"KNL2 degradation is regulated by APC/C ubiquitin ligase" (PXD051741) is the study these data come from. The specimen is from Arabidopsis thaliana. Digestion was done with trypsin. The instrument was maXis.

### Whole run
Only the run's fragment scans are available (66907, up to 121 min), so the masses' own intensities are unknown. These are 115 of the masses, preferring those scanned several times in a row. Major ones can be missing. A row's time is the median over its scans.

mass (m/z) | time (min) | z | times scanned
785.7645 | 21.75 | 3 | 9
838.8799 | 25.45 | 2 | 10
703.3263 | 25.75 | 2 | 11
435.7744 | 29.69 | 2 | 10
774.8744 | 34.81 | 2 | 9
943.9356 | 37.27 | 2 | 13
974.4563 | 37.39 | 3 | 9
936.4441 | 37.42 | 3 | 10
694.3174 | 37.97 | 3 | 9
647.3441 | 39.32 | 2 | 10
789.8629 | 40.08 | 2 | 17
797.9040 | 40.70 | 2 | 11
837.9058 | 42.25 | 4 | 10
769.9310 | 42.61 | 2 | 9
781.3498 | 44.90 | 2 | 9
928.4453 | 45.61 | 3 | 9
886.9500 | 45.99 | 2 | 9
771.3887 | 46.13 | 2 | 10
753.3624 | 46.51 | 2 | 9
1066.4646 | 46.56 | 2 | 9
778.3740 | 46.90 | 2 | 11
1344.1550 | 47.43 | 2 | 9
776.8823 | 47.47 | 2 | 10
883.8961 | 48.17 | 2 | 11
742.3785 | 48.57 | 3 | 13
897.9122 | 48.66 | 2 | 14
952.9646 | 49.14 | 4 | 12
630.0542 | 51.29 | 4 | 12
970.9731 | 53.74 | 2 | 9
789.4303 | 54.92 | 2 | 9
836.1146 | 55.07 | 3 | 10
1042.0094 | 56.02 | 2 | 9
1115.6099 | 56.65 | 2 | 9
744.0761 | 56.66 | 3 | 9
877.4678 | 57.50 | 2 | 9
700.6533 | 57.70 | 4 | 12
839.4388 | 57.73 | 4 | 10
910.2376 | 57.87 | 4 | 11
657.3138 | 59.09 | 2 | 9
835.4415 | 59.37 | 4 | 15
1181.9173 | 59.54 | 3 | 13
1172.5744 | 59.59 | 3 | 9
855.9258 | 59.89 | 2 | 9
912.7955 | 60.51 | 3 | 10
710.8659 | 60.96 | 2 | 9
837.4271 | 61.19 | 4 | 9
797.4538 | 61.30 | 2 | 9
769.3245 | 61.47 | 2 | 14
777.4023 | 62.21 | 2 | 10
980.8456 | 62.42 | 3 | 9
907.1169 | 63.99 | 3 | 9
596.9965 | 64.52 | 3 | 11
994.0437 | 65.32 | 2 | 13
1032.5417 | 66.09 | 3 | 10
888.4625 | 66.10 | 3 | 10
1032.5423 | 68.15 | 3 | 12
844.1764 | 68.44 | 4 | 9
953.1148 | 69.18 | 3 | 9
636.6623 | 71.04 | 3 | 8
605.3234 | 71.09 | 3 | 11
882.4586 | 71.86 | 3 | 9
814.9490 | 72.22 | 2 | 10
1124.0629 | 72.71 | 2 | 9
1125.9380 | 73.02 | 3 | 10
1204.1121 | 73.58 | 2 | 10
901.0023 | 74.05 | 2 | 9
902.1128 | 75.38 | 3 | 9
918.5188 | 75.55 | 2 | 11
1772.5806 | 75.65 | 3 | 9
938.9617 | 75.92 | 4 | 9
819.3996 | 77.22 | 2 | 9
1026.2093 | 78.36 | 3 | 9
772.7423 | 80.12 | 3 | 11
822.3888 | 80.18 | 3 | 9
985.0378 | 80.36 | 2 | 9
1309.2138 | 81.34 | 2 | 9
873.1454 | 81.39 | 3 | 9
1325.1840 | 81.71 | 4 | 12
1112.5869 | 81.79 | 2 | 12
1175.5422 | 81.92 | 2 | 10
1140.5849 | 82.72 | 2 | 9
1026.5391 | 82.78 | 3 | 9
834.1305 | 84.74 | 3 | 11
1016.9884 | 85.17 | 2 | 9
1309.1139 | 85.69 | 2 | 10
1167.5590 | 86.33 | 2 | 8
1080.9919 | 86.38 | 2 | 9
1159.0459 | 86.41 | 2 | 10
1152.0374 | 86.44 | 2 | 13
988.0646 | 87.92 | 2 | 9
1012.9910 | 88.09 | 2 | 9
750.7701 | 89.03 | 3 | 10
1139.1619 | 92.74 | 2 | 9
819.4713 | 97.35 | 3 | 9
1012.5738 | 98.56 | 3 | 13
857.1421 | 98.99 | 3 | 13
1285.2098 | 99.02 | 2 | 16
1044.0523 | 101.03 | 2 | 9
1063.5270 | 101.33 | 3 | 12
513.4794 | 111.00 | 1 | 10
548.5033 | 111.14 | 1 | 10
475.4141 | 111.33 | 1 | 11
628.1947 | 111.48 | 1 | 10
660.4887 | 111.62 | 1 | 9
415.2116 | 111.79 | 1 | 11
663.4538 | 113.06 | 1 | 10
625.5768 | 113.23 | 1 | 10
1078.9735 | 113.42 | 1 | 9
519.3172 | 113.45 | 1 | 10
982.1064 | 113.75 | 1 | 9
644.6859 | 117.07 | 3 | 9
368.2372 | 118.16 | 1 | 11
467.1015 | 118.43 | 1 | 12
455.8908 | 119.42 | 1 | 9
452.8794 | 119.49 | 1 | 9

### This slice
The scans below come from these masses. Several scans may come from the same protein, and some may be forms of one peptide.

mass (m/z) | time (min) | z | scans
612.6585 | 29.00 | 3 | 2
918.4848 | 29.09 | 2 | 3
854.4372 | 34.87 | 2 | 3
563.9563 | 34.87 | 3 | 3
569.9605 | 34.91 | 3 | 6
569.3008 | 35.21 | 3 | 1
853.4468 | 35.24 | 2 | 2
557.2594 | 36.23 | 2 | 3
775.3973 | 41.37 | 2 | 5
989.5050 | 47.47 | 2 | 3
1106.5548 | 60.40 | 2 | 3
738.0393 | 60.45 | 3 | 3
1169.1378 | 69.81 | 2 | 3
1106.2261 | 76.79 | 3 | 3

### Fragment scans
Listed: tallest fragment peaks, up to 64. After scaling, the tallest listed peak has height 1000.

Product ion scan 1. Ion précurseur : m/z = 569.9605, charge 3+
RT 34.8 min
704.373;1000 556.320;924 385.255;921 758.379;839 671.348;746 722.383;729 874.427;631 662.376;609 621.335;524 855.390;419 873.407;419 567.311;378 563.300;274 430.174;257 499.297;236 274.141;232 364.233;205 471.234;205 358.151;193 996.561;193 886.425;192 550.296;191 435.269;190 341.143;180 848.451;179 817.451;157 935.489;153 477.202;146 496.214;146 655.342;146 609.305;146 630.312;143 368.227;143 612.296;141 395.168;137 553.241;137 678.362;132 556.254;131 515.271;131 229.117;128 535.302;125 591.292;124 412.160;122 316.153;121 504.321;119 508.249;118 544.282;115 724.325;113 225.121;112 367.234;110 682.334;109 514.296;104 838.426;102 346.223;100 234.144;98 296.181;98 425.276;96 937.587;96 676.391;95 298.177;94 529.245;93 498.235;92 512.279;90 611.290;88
Rank 1: ILHADATLDSDGNPIR (prob. 99%)
Protein: External alternative NAD(P)H-ubiquinone oxidoreductase B4, mitochondrial (NDB4, Q9SKT7)
Interpreted peaks: 229.117 LD internal, 316.153 LDS internal, 346.223 b3-H2O+, 364.233 b3+, 368.227 y3-NH3+, 385.255 y3+, 395.168 HADA internal, 435.269 b4+, 499.297 y4+, 550.296 b5+, 556.320 y5+, 621.335 b6+, 671.348 y6+, 704.373 b7-H2O+, 722.383 b7+, 758.379 y7+, 817.451 b8-H2O+, 855.390 y8-H2O+, 873.407 y8+

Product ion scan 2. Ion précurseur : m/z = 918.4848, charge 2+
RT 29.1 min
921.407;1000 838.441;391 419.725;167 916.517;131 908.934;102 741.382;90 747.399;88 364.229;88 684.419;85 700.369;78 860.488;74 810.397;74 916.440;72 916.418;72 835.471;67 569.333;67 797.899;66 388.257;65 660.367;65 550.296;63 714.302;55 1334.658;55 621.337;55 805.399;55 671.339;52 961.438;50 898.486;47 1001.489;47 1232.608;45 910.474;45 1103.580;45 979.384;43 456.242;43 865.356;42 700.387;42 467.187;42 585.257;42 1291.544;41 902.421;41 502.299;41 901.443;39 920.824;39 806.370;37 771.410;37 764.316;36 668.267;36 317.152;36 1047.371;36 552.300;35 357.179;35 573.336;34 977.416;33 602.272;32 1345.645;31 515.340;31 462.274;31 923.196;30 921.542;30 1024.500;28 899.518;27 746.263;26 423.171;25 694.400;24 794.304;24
Relative to scan 1, the neutral mass is about 128.10 Da heavier. Shared peaks include scan 1's b3+, b5+ and b6+. Shifted by that mass: that scan's y5+ to 684.419 (y6+ here), y8+ to 1001.489 (y9+ here).
Rank 1: ILHADATLDSDGNPIRK (prob. 90%)
Protein: External alternative NAD(P)H-ubiquinone oxidoreductase B4, mitochondrial (NDB4, Q9SKT7)
Interpreted peaks: 364.229 b3+, 550.296 b5+, 621.337 b6+, 684.419 y6+, 805.399 y15++, 835.471 b8+, 1001.489 y9+
Probably co-isolated: MYQGAGGEAGGPGASGM(ox)DDDAPPASGGAGPK (3+, m/z 917.05): 423.171 b3+, 838.441 y10+, 865.356 b9+, 1024.500 y12+, 1291.544 b15+

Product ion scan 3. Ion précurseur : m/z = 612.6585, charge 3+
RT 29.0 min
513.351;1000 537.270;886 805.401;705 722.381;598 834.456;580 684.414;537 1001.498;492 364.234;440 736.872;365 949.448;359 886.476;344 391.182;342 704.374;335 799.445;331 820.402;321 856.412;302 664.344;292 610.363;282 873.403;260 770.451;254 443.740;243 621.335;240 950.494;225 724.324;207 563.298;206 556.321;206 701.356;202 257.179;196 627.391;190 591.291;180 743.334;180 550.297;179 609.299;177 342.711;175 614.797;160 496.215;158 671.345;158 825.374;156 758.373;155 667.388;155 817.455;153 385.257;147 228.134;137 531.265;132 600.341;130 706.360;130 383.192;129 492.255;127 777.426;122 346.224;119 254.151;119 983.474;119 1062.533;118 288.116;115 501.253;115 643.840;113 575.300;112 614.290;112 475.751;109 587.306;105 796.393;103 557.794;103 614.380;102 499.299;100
The same neutral mass as scan 2, in a different charge state and at about the same time. The peaks in common include scan 2's b3+, b5+, b6+, y6+, y9+ and y15++.
Rank 1: ILHADATLDSDGNPIRK (prob. 99%)
Protein: External alternative NAD(P)H-ubiquinone oxidoreductase B4, mitochondrial (NDB4, Q9SKT7)
Interpreted peaks: 257.179 y4++, 342.711 y6++, 346.224 b3-H2O+, 364.234 b3+, 443.740 y8++, 475.751 b9++, 492.255 y9-H2O++, 501.253 y9++, 513.351 y4+, 537.270 y15+++, 550.297 b5+, 557.794 y10++, 610.363 y5-NH3+, 621.335 b6+, 627.391 y5+, 643.840 y12++, 667.388 y6-NH3+, 684.414 y6+, 701.356 y13++, 704.374 b7-H2O+, 722.381 b7+, 736.872 y14++, 758.373 b15-H2O++, 796.393 y15-H2O++, 799.445 y7+, 805.401 y15++, 817.455 b8-H2O+, 886.476 y8+, 950.494 b9+, 1001.498 y9+

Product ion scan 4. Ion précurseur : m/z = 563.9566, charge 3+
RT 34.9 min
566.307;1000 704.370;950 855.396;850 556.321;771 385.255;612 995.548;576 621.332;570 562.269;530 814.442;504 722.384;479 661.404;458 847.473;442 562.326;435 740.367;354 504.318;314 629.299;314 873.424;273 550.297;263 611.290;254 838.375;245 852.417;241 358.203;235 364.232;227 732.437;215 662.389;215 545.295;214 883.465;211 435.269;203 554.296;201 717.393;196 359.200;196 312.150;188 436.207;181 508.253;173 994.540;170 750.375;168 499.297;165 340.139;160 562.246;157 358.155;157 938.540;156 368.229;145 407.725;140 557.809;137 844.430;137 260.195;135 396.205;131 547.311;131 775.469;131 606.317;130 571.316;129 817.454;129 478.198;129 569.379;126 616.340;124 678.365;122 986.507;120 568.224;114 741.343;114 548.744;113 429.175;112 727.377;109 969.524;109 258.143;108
Against scan 1, this peptide measures about 18.01 Da lighter. The peaks in common include scan 1's b3+, b4+, b5+, b6+, b7+, y3+, y4+ and y5+. Shifted by that mass: scan 1's y7+ to 740.367, y8+ to 855.396.
Rank 1: ILHADATLDS(-h2o)DGNPIR (prob. 55%); ILHADATLDSD(-h2o)GNPIR (prob. 35%)
Protein: External alternative NAD(P)H-ubiquinone oxidoreductase B4, mitochondrial (NDB4, Q9SKT7)
Interpreted peaks (first sequence): 364.232 b3+, 368.229 y3-NH3+, 385.255 y3+, 435.269 b4+, 499.297 y4+, 550.297 b5+, 556.321 y5+, 562.269 y11-NH3++, 621.332 b6+, 704.370 b7-H2O+, 722.384 b7+, 740.367 y7+, 817.454 b8-H2O+, 838.375 y8-NH3+, 855.396 y8+

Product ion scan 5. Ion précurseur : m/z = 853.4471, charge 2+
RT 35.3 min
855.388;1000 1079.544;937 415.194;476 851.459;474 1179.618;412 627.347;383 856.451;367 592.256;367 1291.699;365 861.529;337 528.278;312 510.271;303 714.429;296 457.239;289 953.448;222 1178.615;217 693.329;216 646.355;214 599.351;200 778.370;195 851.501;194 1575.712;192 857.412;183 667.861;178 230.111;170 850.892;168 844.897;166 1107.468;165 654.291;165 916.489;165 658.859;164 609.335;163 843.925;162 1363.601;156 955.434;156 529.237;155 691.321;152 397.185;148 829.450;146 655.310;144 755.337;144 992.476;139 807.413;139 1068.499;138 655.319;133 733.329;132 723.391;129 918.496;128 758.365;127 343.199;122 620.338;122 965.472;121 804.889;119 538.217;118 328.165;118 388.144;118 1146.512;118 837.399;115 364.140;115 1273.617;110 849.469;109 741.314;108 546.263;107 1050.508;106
Rank 1: SGGGGVLVYSDSNPLKR (prob. 90%)
Protein: External alternative NAD(P)H-ubiquinone oxidoreductase B4, mitochondrial (NDB4, Q9SKT7)
Interpreted peaks: 397.185 b6-H2O+, 415.194 b6+, 510.271 b7-H2O+, 528.278 b7+, 599.351 a8+, 609.335 b8-H2O+, 627.347 b8+, 646.355 y11++, 714.429 y6+, 829.450 y7+, 916.489 y8+, 992.476 b11+, 1079.544 y9+, 1178.615 y10+, 1291.699 y11+

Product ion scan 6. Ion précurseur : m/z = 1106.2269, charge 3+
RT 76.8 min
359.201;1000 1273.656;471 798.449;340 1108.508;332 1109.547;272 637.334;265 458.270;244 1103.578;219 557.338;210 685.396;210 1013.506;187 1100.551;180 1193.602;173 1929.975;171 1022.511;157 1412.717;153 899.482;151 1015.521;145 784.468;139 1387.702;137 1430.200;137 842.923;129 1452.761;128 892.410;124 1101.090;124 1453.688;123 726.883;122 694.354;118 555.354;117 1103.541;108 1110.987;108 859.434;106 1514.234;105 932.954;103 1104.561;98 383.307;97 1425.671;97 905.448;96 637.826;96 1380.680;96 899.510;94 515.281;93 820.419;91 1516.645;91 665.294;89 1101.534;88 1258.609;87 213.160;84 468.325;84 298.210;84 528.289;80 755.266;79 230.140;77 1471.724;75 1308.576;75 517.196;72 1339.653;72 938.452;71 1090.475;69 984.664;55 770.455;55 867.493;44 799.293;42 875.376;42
Rank 1: VVVLGSGWSGYSFLSYLNNPNYDVQVVSPR (prob. 99%)
Protein: External alternative NAD(P)H-ubiquinone oxidoreductase B4, mitochondrial (NDB4, Q9SKT7)
Interpreted peaks: 213.160 VL internal, 298.210 b3+, 359.201 y3+, 458.270 y4+, 468.325 b5+, 555.354 b6+, 557.338 y5+, 637.334 y11++, 685.396 y6+, 694.354 y12++, 770.455 a8+, 784.468 y7+, 798.449 b8+, 899.482 y8+, 932.954 y16++, 1100.551 precursor-NH3+++, 1273.656 y11+, 1339.653 b13+, 1387.702 y12+, 1452.761 b14+, 1453.688 y26++, 1929.975 b18+

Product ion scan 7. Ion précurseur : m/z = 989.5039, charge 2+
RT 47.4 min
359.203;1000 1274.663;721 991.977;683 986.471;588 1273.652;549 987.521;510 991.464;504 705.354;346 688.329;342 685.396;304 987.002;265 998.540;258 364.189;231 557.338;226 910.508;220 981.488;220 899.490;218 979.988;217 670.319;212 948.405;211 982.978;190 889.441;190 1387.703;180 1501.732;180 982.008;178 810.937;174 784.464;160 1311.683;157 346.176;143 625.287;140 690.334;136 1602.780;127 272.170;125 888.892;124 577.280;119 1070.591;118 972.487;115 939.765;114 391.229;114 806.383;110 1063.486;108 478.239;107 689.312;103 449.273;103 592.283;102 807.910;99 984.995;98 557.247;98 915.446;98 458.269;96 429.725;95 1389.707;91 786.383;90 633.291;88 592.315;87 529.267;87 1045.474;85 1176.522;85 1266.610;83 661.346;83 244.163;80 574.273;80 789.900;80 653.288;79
Compared with scan 6, this peptide measures about 1338.67 Da lighter. Shared peaks include scan 6's y3+, y4+, y5+, y6+, y7+, y8+, y11+ and y12+.
Rank 1: LSYLNNPNYDVQVVSPR (prob. 99%)
Protein: External alternative NAD(P)H-ubiquinone oxidoreductase B4, mitochondrial (NDB4, Q9SKT7)
Interpreted peaks: 272.170 y2+, 346.176 b3-H2O+, 359.203 y3+, 364.189 b3+, 458.269 y4+, 557.338 y5+, 685.396 y6+, 688.329 b6-NH3+, 705.354 b6+, 784.464 y7+, 807.910 y14++, 889.441 y15++, 899.490 y8+, 1176.522 b10-H2O+, 1273.652 y11+, 1274.663 y11+ isotope, 1387.703 y12+, 1501.732 y13+, 1602.780 b14-NH3+

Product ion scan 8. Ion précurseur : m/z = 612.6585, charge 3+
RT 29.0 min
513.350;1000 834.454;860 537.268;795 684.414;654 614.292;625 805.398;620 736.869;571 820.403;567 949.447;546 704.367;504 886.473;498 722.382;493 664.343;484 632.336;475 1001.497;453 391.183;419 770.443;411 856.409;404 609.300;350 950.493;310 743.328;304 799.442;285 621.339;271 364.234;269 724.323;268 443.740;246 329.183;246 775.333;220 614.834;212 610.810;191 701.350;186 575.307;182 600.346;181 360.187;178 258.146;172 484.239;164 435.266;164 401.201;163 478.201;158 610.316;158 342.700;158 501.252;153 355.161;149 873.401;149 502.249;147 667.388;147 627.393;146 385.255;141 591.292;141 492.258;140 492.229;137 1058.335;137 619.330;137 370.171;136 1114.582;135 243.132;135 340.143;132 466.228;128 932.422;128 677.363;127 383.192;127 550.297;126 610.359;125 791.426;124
Same precursor as scan 3 and at about the same time. Recurring here: scan 3's y8+, y8++, y9+, y9++, y13++, y14++, y15++ and y15+++.
Rank 1: ILHADATLDSDGNPIRK (prob. 99%)
Protein: External alternative NAD(P)H-ubiquinone oxidoreductase B4, mitochondrial (NDB4, Q9SKT7)
Interpreted peaks: 364.234 b3+, 401.201 DATL internal, 435.266 b4+, 443.740 y8++, 501.252 y9++, 513.350 y4+, 537.268 y15+++, 550.297 b5+, 621.339 b6+, 627.393 y5+, 667.388 y6-NH3+, 684.414 y6+, 701.350 y13++, 704.367 b7-H2O+, 722.382 b7+, 736.869 y14++, 799.442 y7+, 805.398 y15++, 886.473 y8+, 950.493 b9+, 1001.497 y9+, 1114.582 y10+

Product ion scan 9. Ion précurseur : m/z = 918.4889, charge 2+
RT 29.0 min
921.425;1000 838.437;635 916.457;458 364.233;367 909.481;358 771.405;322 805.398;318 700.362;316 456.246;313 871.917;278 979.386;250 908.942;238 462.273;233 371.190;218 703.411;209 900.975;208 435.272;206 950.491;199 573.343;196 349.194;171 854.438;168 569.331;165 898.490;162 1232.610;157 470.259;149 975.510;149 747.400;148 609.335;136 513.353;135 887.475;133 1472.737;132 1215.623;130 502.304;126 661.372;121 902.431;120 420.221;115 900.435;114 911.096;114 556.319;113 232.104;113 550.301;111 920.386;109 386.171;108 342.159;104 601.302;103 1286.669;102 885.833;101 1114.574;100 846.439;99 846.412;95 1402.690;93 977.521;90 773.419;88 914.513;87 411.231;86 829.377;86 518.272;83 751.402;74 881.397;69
Same precursor as scan 2 and at about the same time. The peaks in common include that scan's b3+, b5+ and y15++.
Rank 1: ILHADATLDSDGNPIRK (prob. 90%)
Protein: External alternative NAD(P)H-ubiquinone oxidoreductase B4, mitochondrial (NDB4, Q9SKT7)
Interpreted peaks: 364.233 b3+, 435.272 b4+, 513.353 y4+, 550.301 b5+, 805.398 y15++, 909.481 precursor-H2O++, 950.491 b9+, 1114.574 y10+, 1215.623 y11+, 1286.669 y12+, 1472.737 y14+

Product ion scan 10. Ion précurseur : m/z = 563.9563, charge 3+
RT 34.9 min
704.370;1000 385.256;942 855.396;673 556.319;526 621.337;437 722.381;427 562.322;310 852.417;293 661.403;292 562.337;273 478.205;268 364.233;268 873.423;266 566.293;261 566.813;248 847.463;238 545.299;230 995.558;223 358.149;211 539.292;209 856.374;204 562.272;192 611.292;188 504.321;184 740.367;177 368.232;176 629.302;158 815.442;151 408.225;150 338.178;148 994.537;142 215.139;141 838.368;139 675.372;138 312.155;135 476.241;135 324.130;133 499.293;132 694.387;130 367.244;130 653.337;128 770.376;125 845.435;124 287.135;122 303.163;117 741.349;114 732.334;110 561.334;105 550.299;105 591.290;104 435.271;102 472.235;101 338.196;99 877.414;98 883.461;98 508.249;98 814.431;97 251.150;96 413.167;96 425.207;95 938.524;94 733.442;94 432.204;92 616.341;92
Compared with scan 1, this peptide measures about 18.01 Da lighter. The peaks in common include scan 1's b3+, b4+, b5+, b6+, b7+, y3+, y4+ and y5+. Moved by the same mass: that scan's y6+ to 653.337, y7+ to 740.367, y8+ to 855.396.
Rank 1: ILHADATLDSD(-h2o)GNPIR (prob. 80%); ILHADATLDS(-h2o)DGNPIR (prob. 10%)
Protein: External alternative NAD(P)H-ubiquinone oxidoreductase B4, mitochondrial (NDB4, Q9SKT7)
Interpreted peaks (first sequence): 215.139 TL internal, 251.150 LH internal, 324.130 HAD internal, 364.233 b3+, 367.244 y3-H2O+, 368.232 y3-NH3+, 385.256 y3+, 413.167 LDSD(-h2o) internal, 435.271 b4+, 499.293 y4+, 539.292 y5-NH3+, 550.299 b5+, 556.319 y5+, 562.272 y11-NH3++, 621.337 b6+, 653.337 y6+, 694.387 a7+, 704.370 b7-H2O+, 722.381 b7+, 740.367 y7+, 838.368 y8-NH3+, 845.435 precursor++, 855.396 y8+

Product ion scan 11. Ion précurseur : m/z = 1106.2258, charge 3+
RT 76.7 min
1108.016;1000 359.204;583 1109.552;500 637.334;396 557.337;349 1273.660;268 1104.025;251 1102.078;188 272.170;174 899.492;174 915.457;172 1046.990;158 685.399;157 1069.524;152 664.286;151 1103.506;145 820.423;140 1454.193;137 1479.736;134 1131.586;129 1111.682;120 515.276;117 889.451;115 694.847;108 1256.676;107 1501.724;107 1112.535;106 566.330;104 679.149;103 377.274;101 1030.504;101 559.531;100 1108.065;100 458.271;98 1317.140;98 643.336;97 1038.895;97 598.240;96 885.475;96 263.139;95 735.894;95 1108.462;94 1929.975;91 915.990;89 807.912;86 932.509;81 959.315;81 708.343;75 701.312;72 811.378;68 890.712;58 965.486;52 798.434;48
Same precursor as scan 6 and at about the same time. The peaks in common include scan 6's b18+, y3+, y4+, y5+, y6+, y8+, y11+ and y11++.
Rank 1: VVVLGSGWSGYSFLSYLNNPNYDVQVVSPR (prob. 90%)
Protein: External alternative NAD(P)H-ubiquinone oxidoreductase B4, mitochondrial (NDB4, Q9SKT7)
Interpreted peaks: 272.170 y2+, 359.204 y3+, 458.271 y4+, 557.337 y5+, 637.334 y11++, 685.399 y6+, 807.912 y14++, 885.475 b9+, 889.451 y15++, 899.492 y8+, 1273.660 y11+, 1501.724 y13+, 1929.975 b18+

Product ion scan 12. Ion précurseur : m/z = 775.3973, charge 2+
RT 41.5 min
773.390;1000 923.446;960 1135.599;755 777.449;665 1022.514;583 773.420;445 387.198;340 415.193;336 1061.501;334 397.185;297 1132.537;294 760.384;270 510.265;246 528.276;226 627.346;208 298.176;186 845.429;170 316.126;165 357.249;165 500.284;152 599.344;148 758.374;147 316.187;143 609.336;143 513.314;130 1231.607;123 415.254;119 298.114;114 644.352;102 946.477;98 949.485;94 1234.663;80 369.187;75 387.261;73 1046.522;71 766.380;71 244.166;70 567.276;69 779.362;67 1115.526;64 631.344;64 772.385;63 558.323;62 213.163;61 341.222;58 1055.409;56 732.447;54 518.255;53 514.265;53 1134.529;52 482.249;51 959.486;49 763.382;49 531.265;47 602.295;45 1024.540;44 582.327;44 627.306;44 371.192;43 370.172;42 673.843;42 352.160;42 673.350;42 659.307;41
Relative to scan 5, the neutral mass is about 156.10 Da lighter. Shared peaks include scan 5's b6+, b7+ and b8+. Moved by the same mass: scan 5's y6+ to 558.323 (y5+ here), y7+ to 673.350 (y6+ here), y8+ to 760.384 (y7+ here), y9+ to 923.446 (y8+ here), y10+ to 1022.514 (y9+ here).
Rank 1: SGGGGVLVYSDSNPLK (prob. 99%)
Protein: External alternative NAD(P)H-ubiquinone oxidoreductase B4, mitochondrial (NDB4, Q9SKT7)
Interpreted peaks: 298.114 b5-H2O+, 316.126 b5+, 357.249 y3+, 387.198 a6+, 397.185 b6-H2O+, 415.193 b6+, 500.284 a7+, 510.265 b7-H2O+, 528.276 b7+, 558.323 y5+, 609.336 b8-H2O+, 627.346 b8+, 673.350 y6+, 760.384 y7+, 923.446 y8+, 1022.514 y9+, 1135.599 y10+, 1234.663 y11+

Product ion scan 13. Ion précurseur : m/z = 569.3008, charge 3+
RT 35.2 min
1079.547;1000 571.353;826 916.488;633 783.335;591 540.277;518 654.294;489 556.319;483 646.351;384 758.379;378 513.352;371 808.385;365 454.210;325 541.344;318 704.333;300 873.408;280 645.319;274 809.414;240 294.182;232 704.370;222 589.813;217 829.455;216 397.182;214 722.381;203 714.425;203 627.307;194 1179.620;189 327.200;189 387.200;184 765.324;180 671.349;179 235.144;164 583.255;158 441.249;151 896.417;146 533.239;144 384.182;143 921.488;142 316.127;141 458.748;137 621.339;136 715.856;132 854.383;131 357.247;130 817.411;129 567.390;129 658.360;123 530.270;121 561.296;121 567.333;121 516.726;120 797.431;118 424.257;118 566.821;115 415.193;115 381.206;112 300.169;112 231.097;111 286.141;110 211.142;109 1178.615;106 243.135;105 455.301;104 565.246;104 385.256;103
Same neutral mass as scan 5, at another charge and at about the same time. Recurring here: scan 5's b6+, y6+, y7+, y8+, y9+, y10+ and y11++.
Rank 1: SGGGGVLVYSDSNPLKR (prob. 99%)
Protein: External alternative NAD(P)H-ubiquinone oxidoreductase B4, mitochondrial (NDB4, Q9SKT7)
Interpreted peaks: 316.127 b5+, 327.200 GGVL internal, 387.200 a6+, 397.182 b6-H2O+, 415.193 b6+, 458.748 y8++, 513.352 y4+, 540.277 y9++, 589.813 y10++, 646.351 y11++, 714.425 y6+, 829.455 y7+, 916.488 y8+, 1079.547 y9+, 1178.615 y10+

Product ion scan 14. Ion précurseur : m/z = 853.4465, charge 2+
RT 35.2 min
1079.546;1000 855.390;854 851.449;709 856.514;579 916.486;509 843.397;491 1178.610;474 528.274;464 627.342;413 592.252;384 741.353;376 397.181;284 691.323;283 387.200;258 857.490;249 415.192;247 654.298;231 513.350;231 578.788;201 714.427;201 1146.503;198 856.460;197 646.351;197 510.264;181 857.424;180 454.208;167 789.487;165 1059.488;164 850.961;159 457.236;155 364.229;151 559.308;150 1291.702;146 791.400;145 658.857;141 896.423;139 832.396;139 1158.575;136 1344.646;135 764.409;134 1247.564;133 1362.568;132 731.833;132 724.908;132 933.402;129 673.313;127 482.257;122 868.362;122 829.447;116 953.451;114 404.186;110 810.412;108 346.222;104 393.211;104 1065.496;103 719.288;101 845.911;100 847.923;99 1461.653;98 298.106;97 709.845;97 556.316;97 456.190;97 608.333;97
The same precursor as scan 5 and at about the same time. The peaks in common include that scan's b8+, y6+, y7+, y8+, y9+, y10+, y11+ and y11++.
Rank 1: SGGGGVLVYSDSNPLKR (prob. 90%)
Protein: External alternative NAD(P)H-ubiquinone oxidoreductase B4, mitochondrial (NDB4, Q9SKT7)
Interpreted peaks: 387.200 a6+, 397.181 b6-H2O+, 415.192 b6+, 510.264 b7-H2O+, 513.350 y4+, 528.274 b7+, 627.342 b8+, 646.351 y11++, 714.427 y6+, 829.447 y7+, 916.486 y8+, 1079.546 y9+, 1178.610 y10+, 1291.702 y11+

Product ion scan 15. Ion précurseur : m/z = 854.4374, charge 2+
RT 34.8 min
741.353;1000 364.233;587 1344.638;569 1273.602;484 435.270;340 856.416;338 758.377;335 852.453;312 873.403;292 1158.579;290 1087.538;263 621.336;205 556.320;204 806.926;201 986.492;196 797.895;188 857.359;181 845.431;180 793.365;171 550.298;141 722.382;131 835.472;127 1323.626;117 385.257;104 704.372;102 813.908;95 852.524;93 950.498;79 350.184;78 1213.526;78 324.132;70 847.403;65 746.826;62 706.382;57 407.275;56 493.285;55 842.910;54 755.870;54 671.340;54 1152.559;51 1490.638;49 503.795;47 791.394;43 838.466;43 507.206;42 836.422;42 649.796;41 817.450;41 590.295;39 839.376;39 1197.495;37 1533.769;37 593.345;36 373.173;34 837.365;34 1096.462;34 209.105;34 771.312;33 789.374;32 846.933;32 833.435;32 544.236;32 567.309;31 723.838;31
The same neutral mass as scan 1, in a different charge state and at about the same time. Shared peaks include that scan's b5+, b6+, b7+, y3+, y5+, y6+, y7+ and y8+.
Rank 1: ILHADATLDSDGNPIR (prob. 99%)
Protein: External alternative NAD(P)H-ubiquinone oxidoreductase B4, mitochondrial (NDB4, Q9SKT7)
Interpreted peaks: 209.105 HA internal, 324.132 HAD internal, 364.233 b3+, 385.257 y3+, 407.275 a4+, 435.270 b4+, 550.298 b5+, 556.320 y5+, 593.345 a6+, 621.336 b6+, 671.340 y6+, 704.372 b7-H2O+, 722.382 b7+, 741.353 y14++, 758.377 y7+, 789.374 y15-NH3++, 797.895 y15++, 817.450 b8-H2O+, 835.472 b8+, 845.431 precursor-H2O++, 873.403 y8+, 950.498 b9+, 986.492 y9+, 1087.538 y10+, 1152.559 b11+, 1158.579 y11+, 1273.602 y12+, 1323.626 b13+, 1344.638 y13+, 1533.769 b15+

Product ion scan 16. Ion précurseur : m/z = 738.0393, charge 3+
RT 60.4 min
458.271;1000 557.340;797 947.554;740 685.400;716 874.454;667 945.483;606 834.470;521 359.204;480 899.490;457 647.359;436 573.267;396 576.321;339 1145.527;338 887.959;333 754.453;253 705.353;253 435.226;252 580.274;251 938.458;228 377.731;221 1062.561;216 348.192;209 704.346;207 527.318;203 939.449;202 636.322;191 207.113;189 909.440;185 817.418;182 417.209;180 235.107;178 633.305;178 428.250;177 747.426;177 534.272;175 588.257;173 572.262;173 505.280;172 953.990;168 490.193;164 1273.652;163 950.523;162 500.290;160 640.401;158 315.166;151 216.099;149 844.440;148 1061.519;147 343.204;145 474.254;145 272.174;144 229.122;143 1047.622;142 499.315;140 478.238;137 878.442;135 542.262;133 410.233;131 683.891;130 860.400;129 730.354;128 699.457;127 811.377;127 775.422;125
Against scan 7, the neutral mass is about 234.10 Da heavier. The peaks in common include that scan's y2+, y3+, y4+, y5+, y6+, y8+ and y11+. Shifted by that mass: that scan's b6+ to 939.449 (b8+ here).
Rank 1: SFLSYLNNPNYDVQVVSPR (prob. 99%)
Protein: External alternative NAD(P)H-ubiquinone oxidoreductase B4, mitochondrial (NDB4, Q9SKT7)
Interpreted peaks: 207.113 a2+, 235.107 b2+, 272.174 y2+, 343.204 y6++, 348.192 b3+, 359.204 y3+, 417.209 b4-H2O+, 435.226 b4+, 458.271 y4+, 490.193 PNYD internal, 557.340 y5+, 580.274 b5-H2O+, 685.400 y6+, 899.490 y8+, 939.449 b8+, 1062.561 y9+, 1273.652 y11+

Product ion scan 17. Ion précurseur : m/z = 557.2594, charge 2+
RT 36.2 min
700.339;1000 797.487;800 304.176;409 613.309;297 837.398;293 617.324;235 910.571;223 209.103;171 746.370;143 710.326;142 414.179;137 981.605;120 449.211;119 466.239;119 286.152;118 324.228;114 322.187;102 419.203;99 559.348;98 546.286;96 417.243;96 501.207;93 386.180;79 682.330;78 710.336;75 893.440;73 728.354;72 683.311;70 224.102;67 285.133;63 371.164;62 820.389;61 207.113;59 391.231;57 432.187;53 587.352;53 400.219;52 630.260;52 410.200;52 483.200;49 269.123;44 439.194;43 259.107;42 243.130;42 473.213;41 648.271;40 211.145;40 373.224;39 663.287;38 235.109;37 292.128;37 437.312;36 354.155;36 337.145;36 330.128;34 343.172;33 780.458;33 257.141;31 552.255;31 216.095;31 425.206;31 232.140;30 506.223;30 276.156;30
Rank 1: (ac)-SFHSFYQR (prob. 99%)
Protein: External alternative NAD(P)H-ubiquinone oxidoreductase B4, mitochondrial (NDB4, Q9SKT7)
Interpreted peaks: 259.107 b2-H2O+, 286.152 y2-NH3+, 386.180 a3+, 410.200 y6-H2O++, 414.179 b3+, 419.203 y6++, 439.194 FYQ internal, 449.211 y3-NH3+, 466.239 y3+, 473.213 a4+, 483.200 b4-H2O+, 501.207 b4+, 613.309 y4+, 630.260 b5-H2O+, 648.271 b5+, 682.330 y5-H2O+, 683.311 y5-NH3+, 700.339 y5+, 837.398 y6+

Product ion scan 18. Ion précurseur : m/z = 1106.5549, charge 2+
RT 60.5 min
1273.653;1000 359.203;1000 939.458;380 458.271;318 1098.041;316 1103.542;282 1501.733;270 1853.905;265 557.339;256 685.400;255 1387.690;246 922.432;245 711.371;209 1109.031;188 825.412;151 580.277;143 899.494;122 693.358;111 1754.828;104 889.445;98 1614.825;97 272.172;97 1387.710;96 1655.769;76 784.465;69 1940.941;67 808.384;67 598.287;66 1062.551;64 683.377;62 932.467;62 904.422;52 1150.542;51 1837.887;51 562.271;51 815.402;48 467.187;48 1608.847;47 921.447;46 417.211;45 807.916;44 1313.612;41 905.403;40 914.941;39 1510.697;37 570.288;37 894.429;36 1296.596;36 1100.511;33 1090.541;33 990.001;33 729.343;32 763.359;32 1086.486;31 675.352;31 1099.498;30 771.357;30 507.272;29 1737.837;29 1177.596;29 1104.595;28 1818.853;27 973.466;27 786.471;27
The same neutral mass as scan 16, in a different charge state and at about the same time. Recurring here: scan 16's y2+, y3+, y4+, y5+, y6+, y8+, y9+ and y11+.
Rank 1: SFLSYLNNPNYDVQVVSPR (prob. 99%)
Protein: External alternative NAD(P)H-ubiquinone oxidoreductase B4, mitochondrial (NDB4, Q9SKT7)
Interpreted peaks: 272.172 y2+, 359.203 y3+, 417.211 b4-H2O+, 458.271 y4+, 557.339 y5+, 570.288 a5+, 580.277 b5-H2O+, 598.287 b5+, 683.377 a6+, 685.400 y6+, 693.358 b6-H2O+, 711.371 b6+, 784.465 y7+, 807.916 y14++, 808.384 b7-NH3+, 825.412 b7+, 889.445 y15++, 899.494 y8+, 921.447 b8-H2O+, 922.432 b8-NH3+, 939.458 b8+, 1062.551 y9+, 1098.041 precursor-NH3++, 1150.542 b10+, 1273.653 y11+, 1296.596 b11-NH3+, 1313.612 b11+, 1387.690 y12+, 1501.733 y13+, 1510.697 b13-NH3+, 1614.825 y14+, 1655.769 b14+, 1754.828 b15+, 1853.905 b16+, 1940.941 b17+

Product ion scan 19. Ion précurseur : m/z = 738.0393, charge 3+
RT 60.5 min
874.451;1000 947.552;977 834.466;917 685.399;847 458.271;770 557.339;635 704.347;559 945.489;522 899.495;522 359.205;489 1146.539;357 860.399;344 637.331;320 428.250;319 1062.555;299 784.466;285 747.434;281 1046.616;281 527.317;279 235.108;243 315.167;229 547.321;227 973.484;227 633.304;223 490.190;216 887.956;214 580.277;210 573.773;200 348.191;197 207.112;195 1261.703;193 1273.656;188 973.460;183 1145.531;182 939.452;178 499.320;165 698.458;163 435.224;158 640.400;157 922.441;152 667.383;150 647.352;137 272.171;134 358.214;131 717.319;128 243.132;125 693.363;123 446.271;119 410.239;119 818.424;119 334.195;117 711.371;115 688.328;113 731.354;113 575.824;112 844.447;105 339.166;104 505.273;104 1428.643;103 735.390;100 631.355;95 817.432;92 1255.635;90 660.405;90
The same precursor as scan 16 and at about the same time. Recurring here: that scan's y2+, y3+, y4+, y5+, y6+, y8+, y9+ and y11+.
Rank 1: SFLSYLNNPNYDVQVVSPR (prob. 99%)
Protein: External alternative NAD(P)H-ubiquinone oxidoreductase B4, mitochondrial (NDB4, Q9SKT7)
Interpreted peaks: 207.112 a2+, 235.108 b2+, 272.171 y2+, 334.195 y6-H2O++, 348.191 b3+, 359.205 y3+, 435.224 b4+, 458.271 y4+, 490.190 PNYD internal, 557.339 y5+, 580.277 b5-H2O+, 637.331 y11++, 667.383 y6-H2O+, 685.399 y6+, 693.363 b6-H2O+, 711.371 b6+, 717.319 PNYDVQ internal, 784.466 y7+, 899.495 y8+, 922.441 b8-NH3+, 939.452 b8+, 1062.555 y9+, 1255.635 y11-H2O+, 1273.656 y11+, 1428.643 b12+

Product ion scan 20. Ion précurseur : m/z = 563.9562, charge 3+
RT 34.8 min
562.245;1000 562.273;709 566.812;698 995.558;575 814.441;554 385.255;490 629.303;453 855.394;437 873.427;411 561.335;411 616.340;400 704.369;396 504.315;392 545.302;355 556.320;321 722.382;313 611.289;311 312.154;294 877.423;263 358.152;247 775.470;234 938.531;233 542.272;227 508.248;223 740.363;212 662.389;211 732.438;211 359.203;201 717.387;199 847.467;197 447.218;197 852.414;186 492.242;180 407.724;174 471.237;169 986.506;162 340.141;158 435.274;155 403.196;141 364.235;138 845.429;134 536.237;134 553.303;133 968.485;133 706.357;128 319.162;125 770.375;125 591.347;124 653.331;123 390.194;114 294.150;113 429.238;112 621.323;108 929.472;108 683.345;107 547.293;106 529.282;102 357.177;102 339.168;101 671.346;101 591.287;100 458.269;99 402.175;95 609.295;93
Relative to scan 1, this peptide measures about 18.01 Da lighter. Recurring here: that scan's b3+, b4+, b7+, y3+, y5+ and y6+. Moved by the same mass: that scan's y7+ to 740.363, y8+ to 855.394.
Rank 1: ILHADATLDS(-h2o)DGNPIR (prob. 65%); ILHADATLDSD(-h2o)GNPIR (prob. 20%); ILHADATLD(-h2o)SDGNPIR (prob. 5%)
Protein: External alternative NAD(P)H-ubiquinone oxidoreductase B4, mitochondrial (NDB4, Q9SKT7)
Interpreted peaks (first sequence): 364.235 b3+, 385.255 y3+, 435.274 b4+, 556.320 y5+, 562.273 y11-NH3++, 653.331 y6-H2O+, 671.346 y6+, 704.369 b7-H2O+, 722.382 b7+, 740.363 y7+, 845.429 precursor++, 855.394 y8+, 968.485 y9+

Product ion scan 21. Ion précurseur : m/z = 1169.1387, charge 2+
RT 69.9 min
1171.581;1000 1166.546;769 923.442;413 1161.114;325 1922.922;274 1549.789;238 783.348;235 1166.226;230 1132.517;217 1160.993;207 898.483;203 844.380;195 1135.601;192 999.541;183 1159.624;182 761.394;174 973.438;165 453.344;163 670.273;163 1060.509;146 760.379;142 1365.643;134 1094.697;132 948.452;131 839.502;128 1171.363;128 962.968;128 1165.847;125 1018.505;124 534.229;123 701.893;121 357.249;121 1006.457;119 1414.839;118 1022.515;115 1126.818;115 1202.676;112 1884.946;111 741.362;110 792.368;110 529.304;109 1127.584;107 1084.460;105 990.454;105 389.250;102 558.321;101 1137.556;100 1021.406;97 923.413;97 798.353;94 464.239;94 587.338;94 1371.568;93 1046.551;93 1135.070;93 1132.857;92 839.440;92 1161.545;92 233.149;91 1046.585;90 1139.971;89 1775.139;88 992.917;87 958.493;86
Against scan 12, this peptide measures about 787.48 Da heavier. The peaks in common include that scan's y3+, y5+, y7+, y8+, y9+ and y10+. Shifted by that mass: that scan's b6+ to 1202.676 (b13+ here), b8+ to 1414.839 (b15+ here).
Rank 1: ILLLSTFSGGGGVLVYSDSNPLK (prob. 90%)
Protein: External alternative NAD(P)H-ubiquinone oxidoreductase B4, mitochondrial (NDB4, Q9SKT7)
Interpreted peaks: 357.249 y3+, 453.344 b4+, 558.321 y5+, 760.379 y7+, 923.442 y8+, 1022.515 y9+, 1046.585 b11+, 1135.601 y10+, 1202.676 b13+, 1414.839 b15+, 1549.789 y16+, 1884.946 y19+

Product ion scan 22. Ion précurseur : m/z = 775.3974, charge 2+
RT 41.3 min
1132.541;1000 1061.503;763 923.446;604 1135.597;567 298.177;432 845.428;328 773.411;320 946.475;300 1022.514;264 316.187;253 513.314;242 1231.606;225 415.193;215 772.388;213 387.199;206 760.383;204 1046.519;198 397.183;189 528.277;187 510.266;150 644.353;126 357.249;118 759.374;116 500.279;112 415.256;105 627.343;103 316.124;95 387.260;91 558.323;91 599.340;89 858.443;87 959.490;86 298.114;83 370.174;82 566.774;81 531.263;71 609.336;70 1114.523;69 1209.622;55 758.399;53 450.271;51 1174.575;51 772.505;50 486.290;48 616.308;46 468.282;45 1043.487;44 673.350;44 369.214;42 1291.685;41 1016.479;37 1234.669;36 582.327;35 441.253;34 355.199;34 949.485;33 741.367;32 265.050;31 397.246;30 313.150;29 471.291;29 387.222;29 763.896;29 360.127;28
The same precursor as scan 12 and at about the same time. Recurring here: scan 12's y3+, y5+, y6+, y7+, y8+, y9+, y10+ and y11+.
Rank 1: SGGGGVLVYSDSNPLK (prob. 99%)
Protein: External alternative NAD(P)H-ubiquinone oxidoreductase B4, mitochondrial (NDB4, Q9SKT7)
Interpreted peaks: 298.114 b5-H2O+, 316.124 b5+, 357.249 y3+, 387.199 a6+, 397.183 b6-H2O+, 415.193 b6+, 471.291 y4+, 500.279 a7+, 510.266 b7-H2O+, 528.277 b7+, 558.323 y5+, 609.336 b8-H2O+, 627.343 b8+, 673.350 y6+, 760.383 y7+, 923.446 y8+, 1022.514 y9+, 1135.597 y10+, 1234.669 y11+, 1291.685 y12+

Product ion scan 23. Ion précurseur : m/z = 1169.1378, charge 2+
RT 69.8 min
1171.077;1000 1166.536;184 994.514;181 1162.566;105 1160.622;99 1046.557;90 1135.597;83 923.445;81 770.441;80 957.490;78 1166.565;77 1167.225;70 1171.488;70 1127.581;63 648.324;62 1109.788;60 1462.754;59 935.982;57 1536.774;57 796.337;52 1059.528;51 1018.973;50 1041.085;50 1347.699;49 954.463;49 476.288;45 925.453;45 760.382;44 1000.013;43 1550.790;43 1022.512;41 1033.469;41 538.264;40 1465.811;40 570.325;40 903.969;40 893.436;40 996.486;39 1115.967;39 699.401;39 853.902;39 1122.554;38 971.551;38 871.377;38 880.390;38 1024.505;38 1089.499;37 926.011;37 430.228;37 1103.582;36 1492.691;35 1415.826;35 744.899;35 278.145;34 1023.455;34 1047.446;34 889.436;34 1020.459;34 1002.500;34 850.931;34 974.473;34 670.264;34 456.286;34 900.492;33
Same precursor as scan 21 and at about the same time. Shared peaks include that scan's y7+, y8+, y9+ and y10+.
Rank 1: ILLLSTFSGGGGVLVYSDSNPLK (prob. 60%); something unlisted (prob. 40%)
Protein: External alternative NAD(P)H-ubiquinone oxidoreductase B4, mitochondrial (NDB4, Q9SKT7), if the peptide is right
Interpreted peaks: 760.382 y7+, 923.445 y8+, 971.551 b10-H2O+, 1022.512 y9+, 1103.582 y22-H2O++, 1135.597 y10+, 1160.622 precursor-NH3++, 1462.754 y15+

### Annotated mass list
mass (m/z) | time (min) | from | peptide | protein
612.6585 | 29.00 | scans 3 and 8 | ILHADATLDSDGNPIRK | NDB4
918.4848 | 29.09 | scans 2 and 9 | ILHADATLDSDGNPIRK | NDB4
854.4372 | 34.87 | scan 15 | ILHADATLDSDGNPIR | NDB4
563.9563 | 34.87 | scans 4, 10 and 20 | ILHADATLDSD(-h2o)GNPIR (site uncertain) | NDB4
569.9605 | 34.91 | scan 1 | ILHADATLDSDGNPIR | NDB4
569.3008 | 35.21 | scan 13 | SGGGGVLVYSDSNPLKR | NDB4
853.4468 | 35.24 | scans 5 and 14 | SGGGGVLVYSDSNPLKR | NDB4
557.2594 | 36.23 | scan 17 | (ac)-SFHSFYQR | NDB4
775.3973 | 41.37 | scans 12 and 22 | SGGGGVLVYSDSNPLK | NDB4
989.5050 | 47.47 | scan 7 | LSYLNNPNYDVQVVSPR | NDB4
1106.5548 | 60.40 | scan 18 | SFLSYLNNPNYDVQVVSPR | NDB4
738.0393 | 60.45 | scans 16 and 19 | SFLSYLNNPNYDVQVVSPR | NDB4
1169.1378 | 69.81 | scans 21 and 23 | ILLLSTFSGGGGVLVYSDSNPLK | NDB4
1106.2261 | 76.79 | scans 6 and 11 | VVVLGSGWSGYSFLSYLNNPNYDVQVVSPR | NDB4

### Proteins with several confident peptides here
- Scans 1, 2, 3, 4, 5, 6, 7, 8, 9, 10, 11, 12, 13, 14, 15, 16, 17, 18, 19, 20, 21 and 22: 9 peptides of External alternative NAD(P)H-ubiquinone oxidoreductase B4, mitochondrial (NDB4, Q9SKT7). These scans cover residues 2-9, 23-63 and 66-95 of its 582 residues. Scan 23 may belong here too.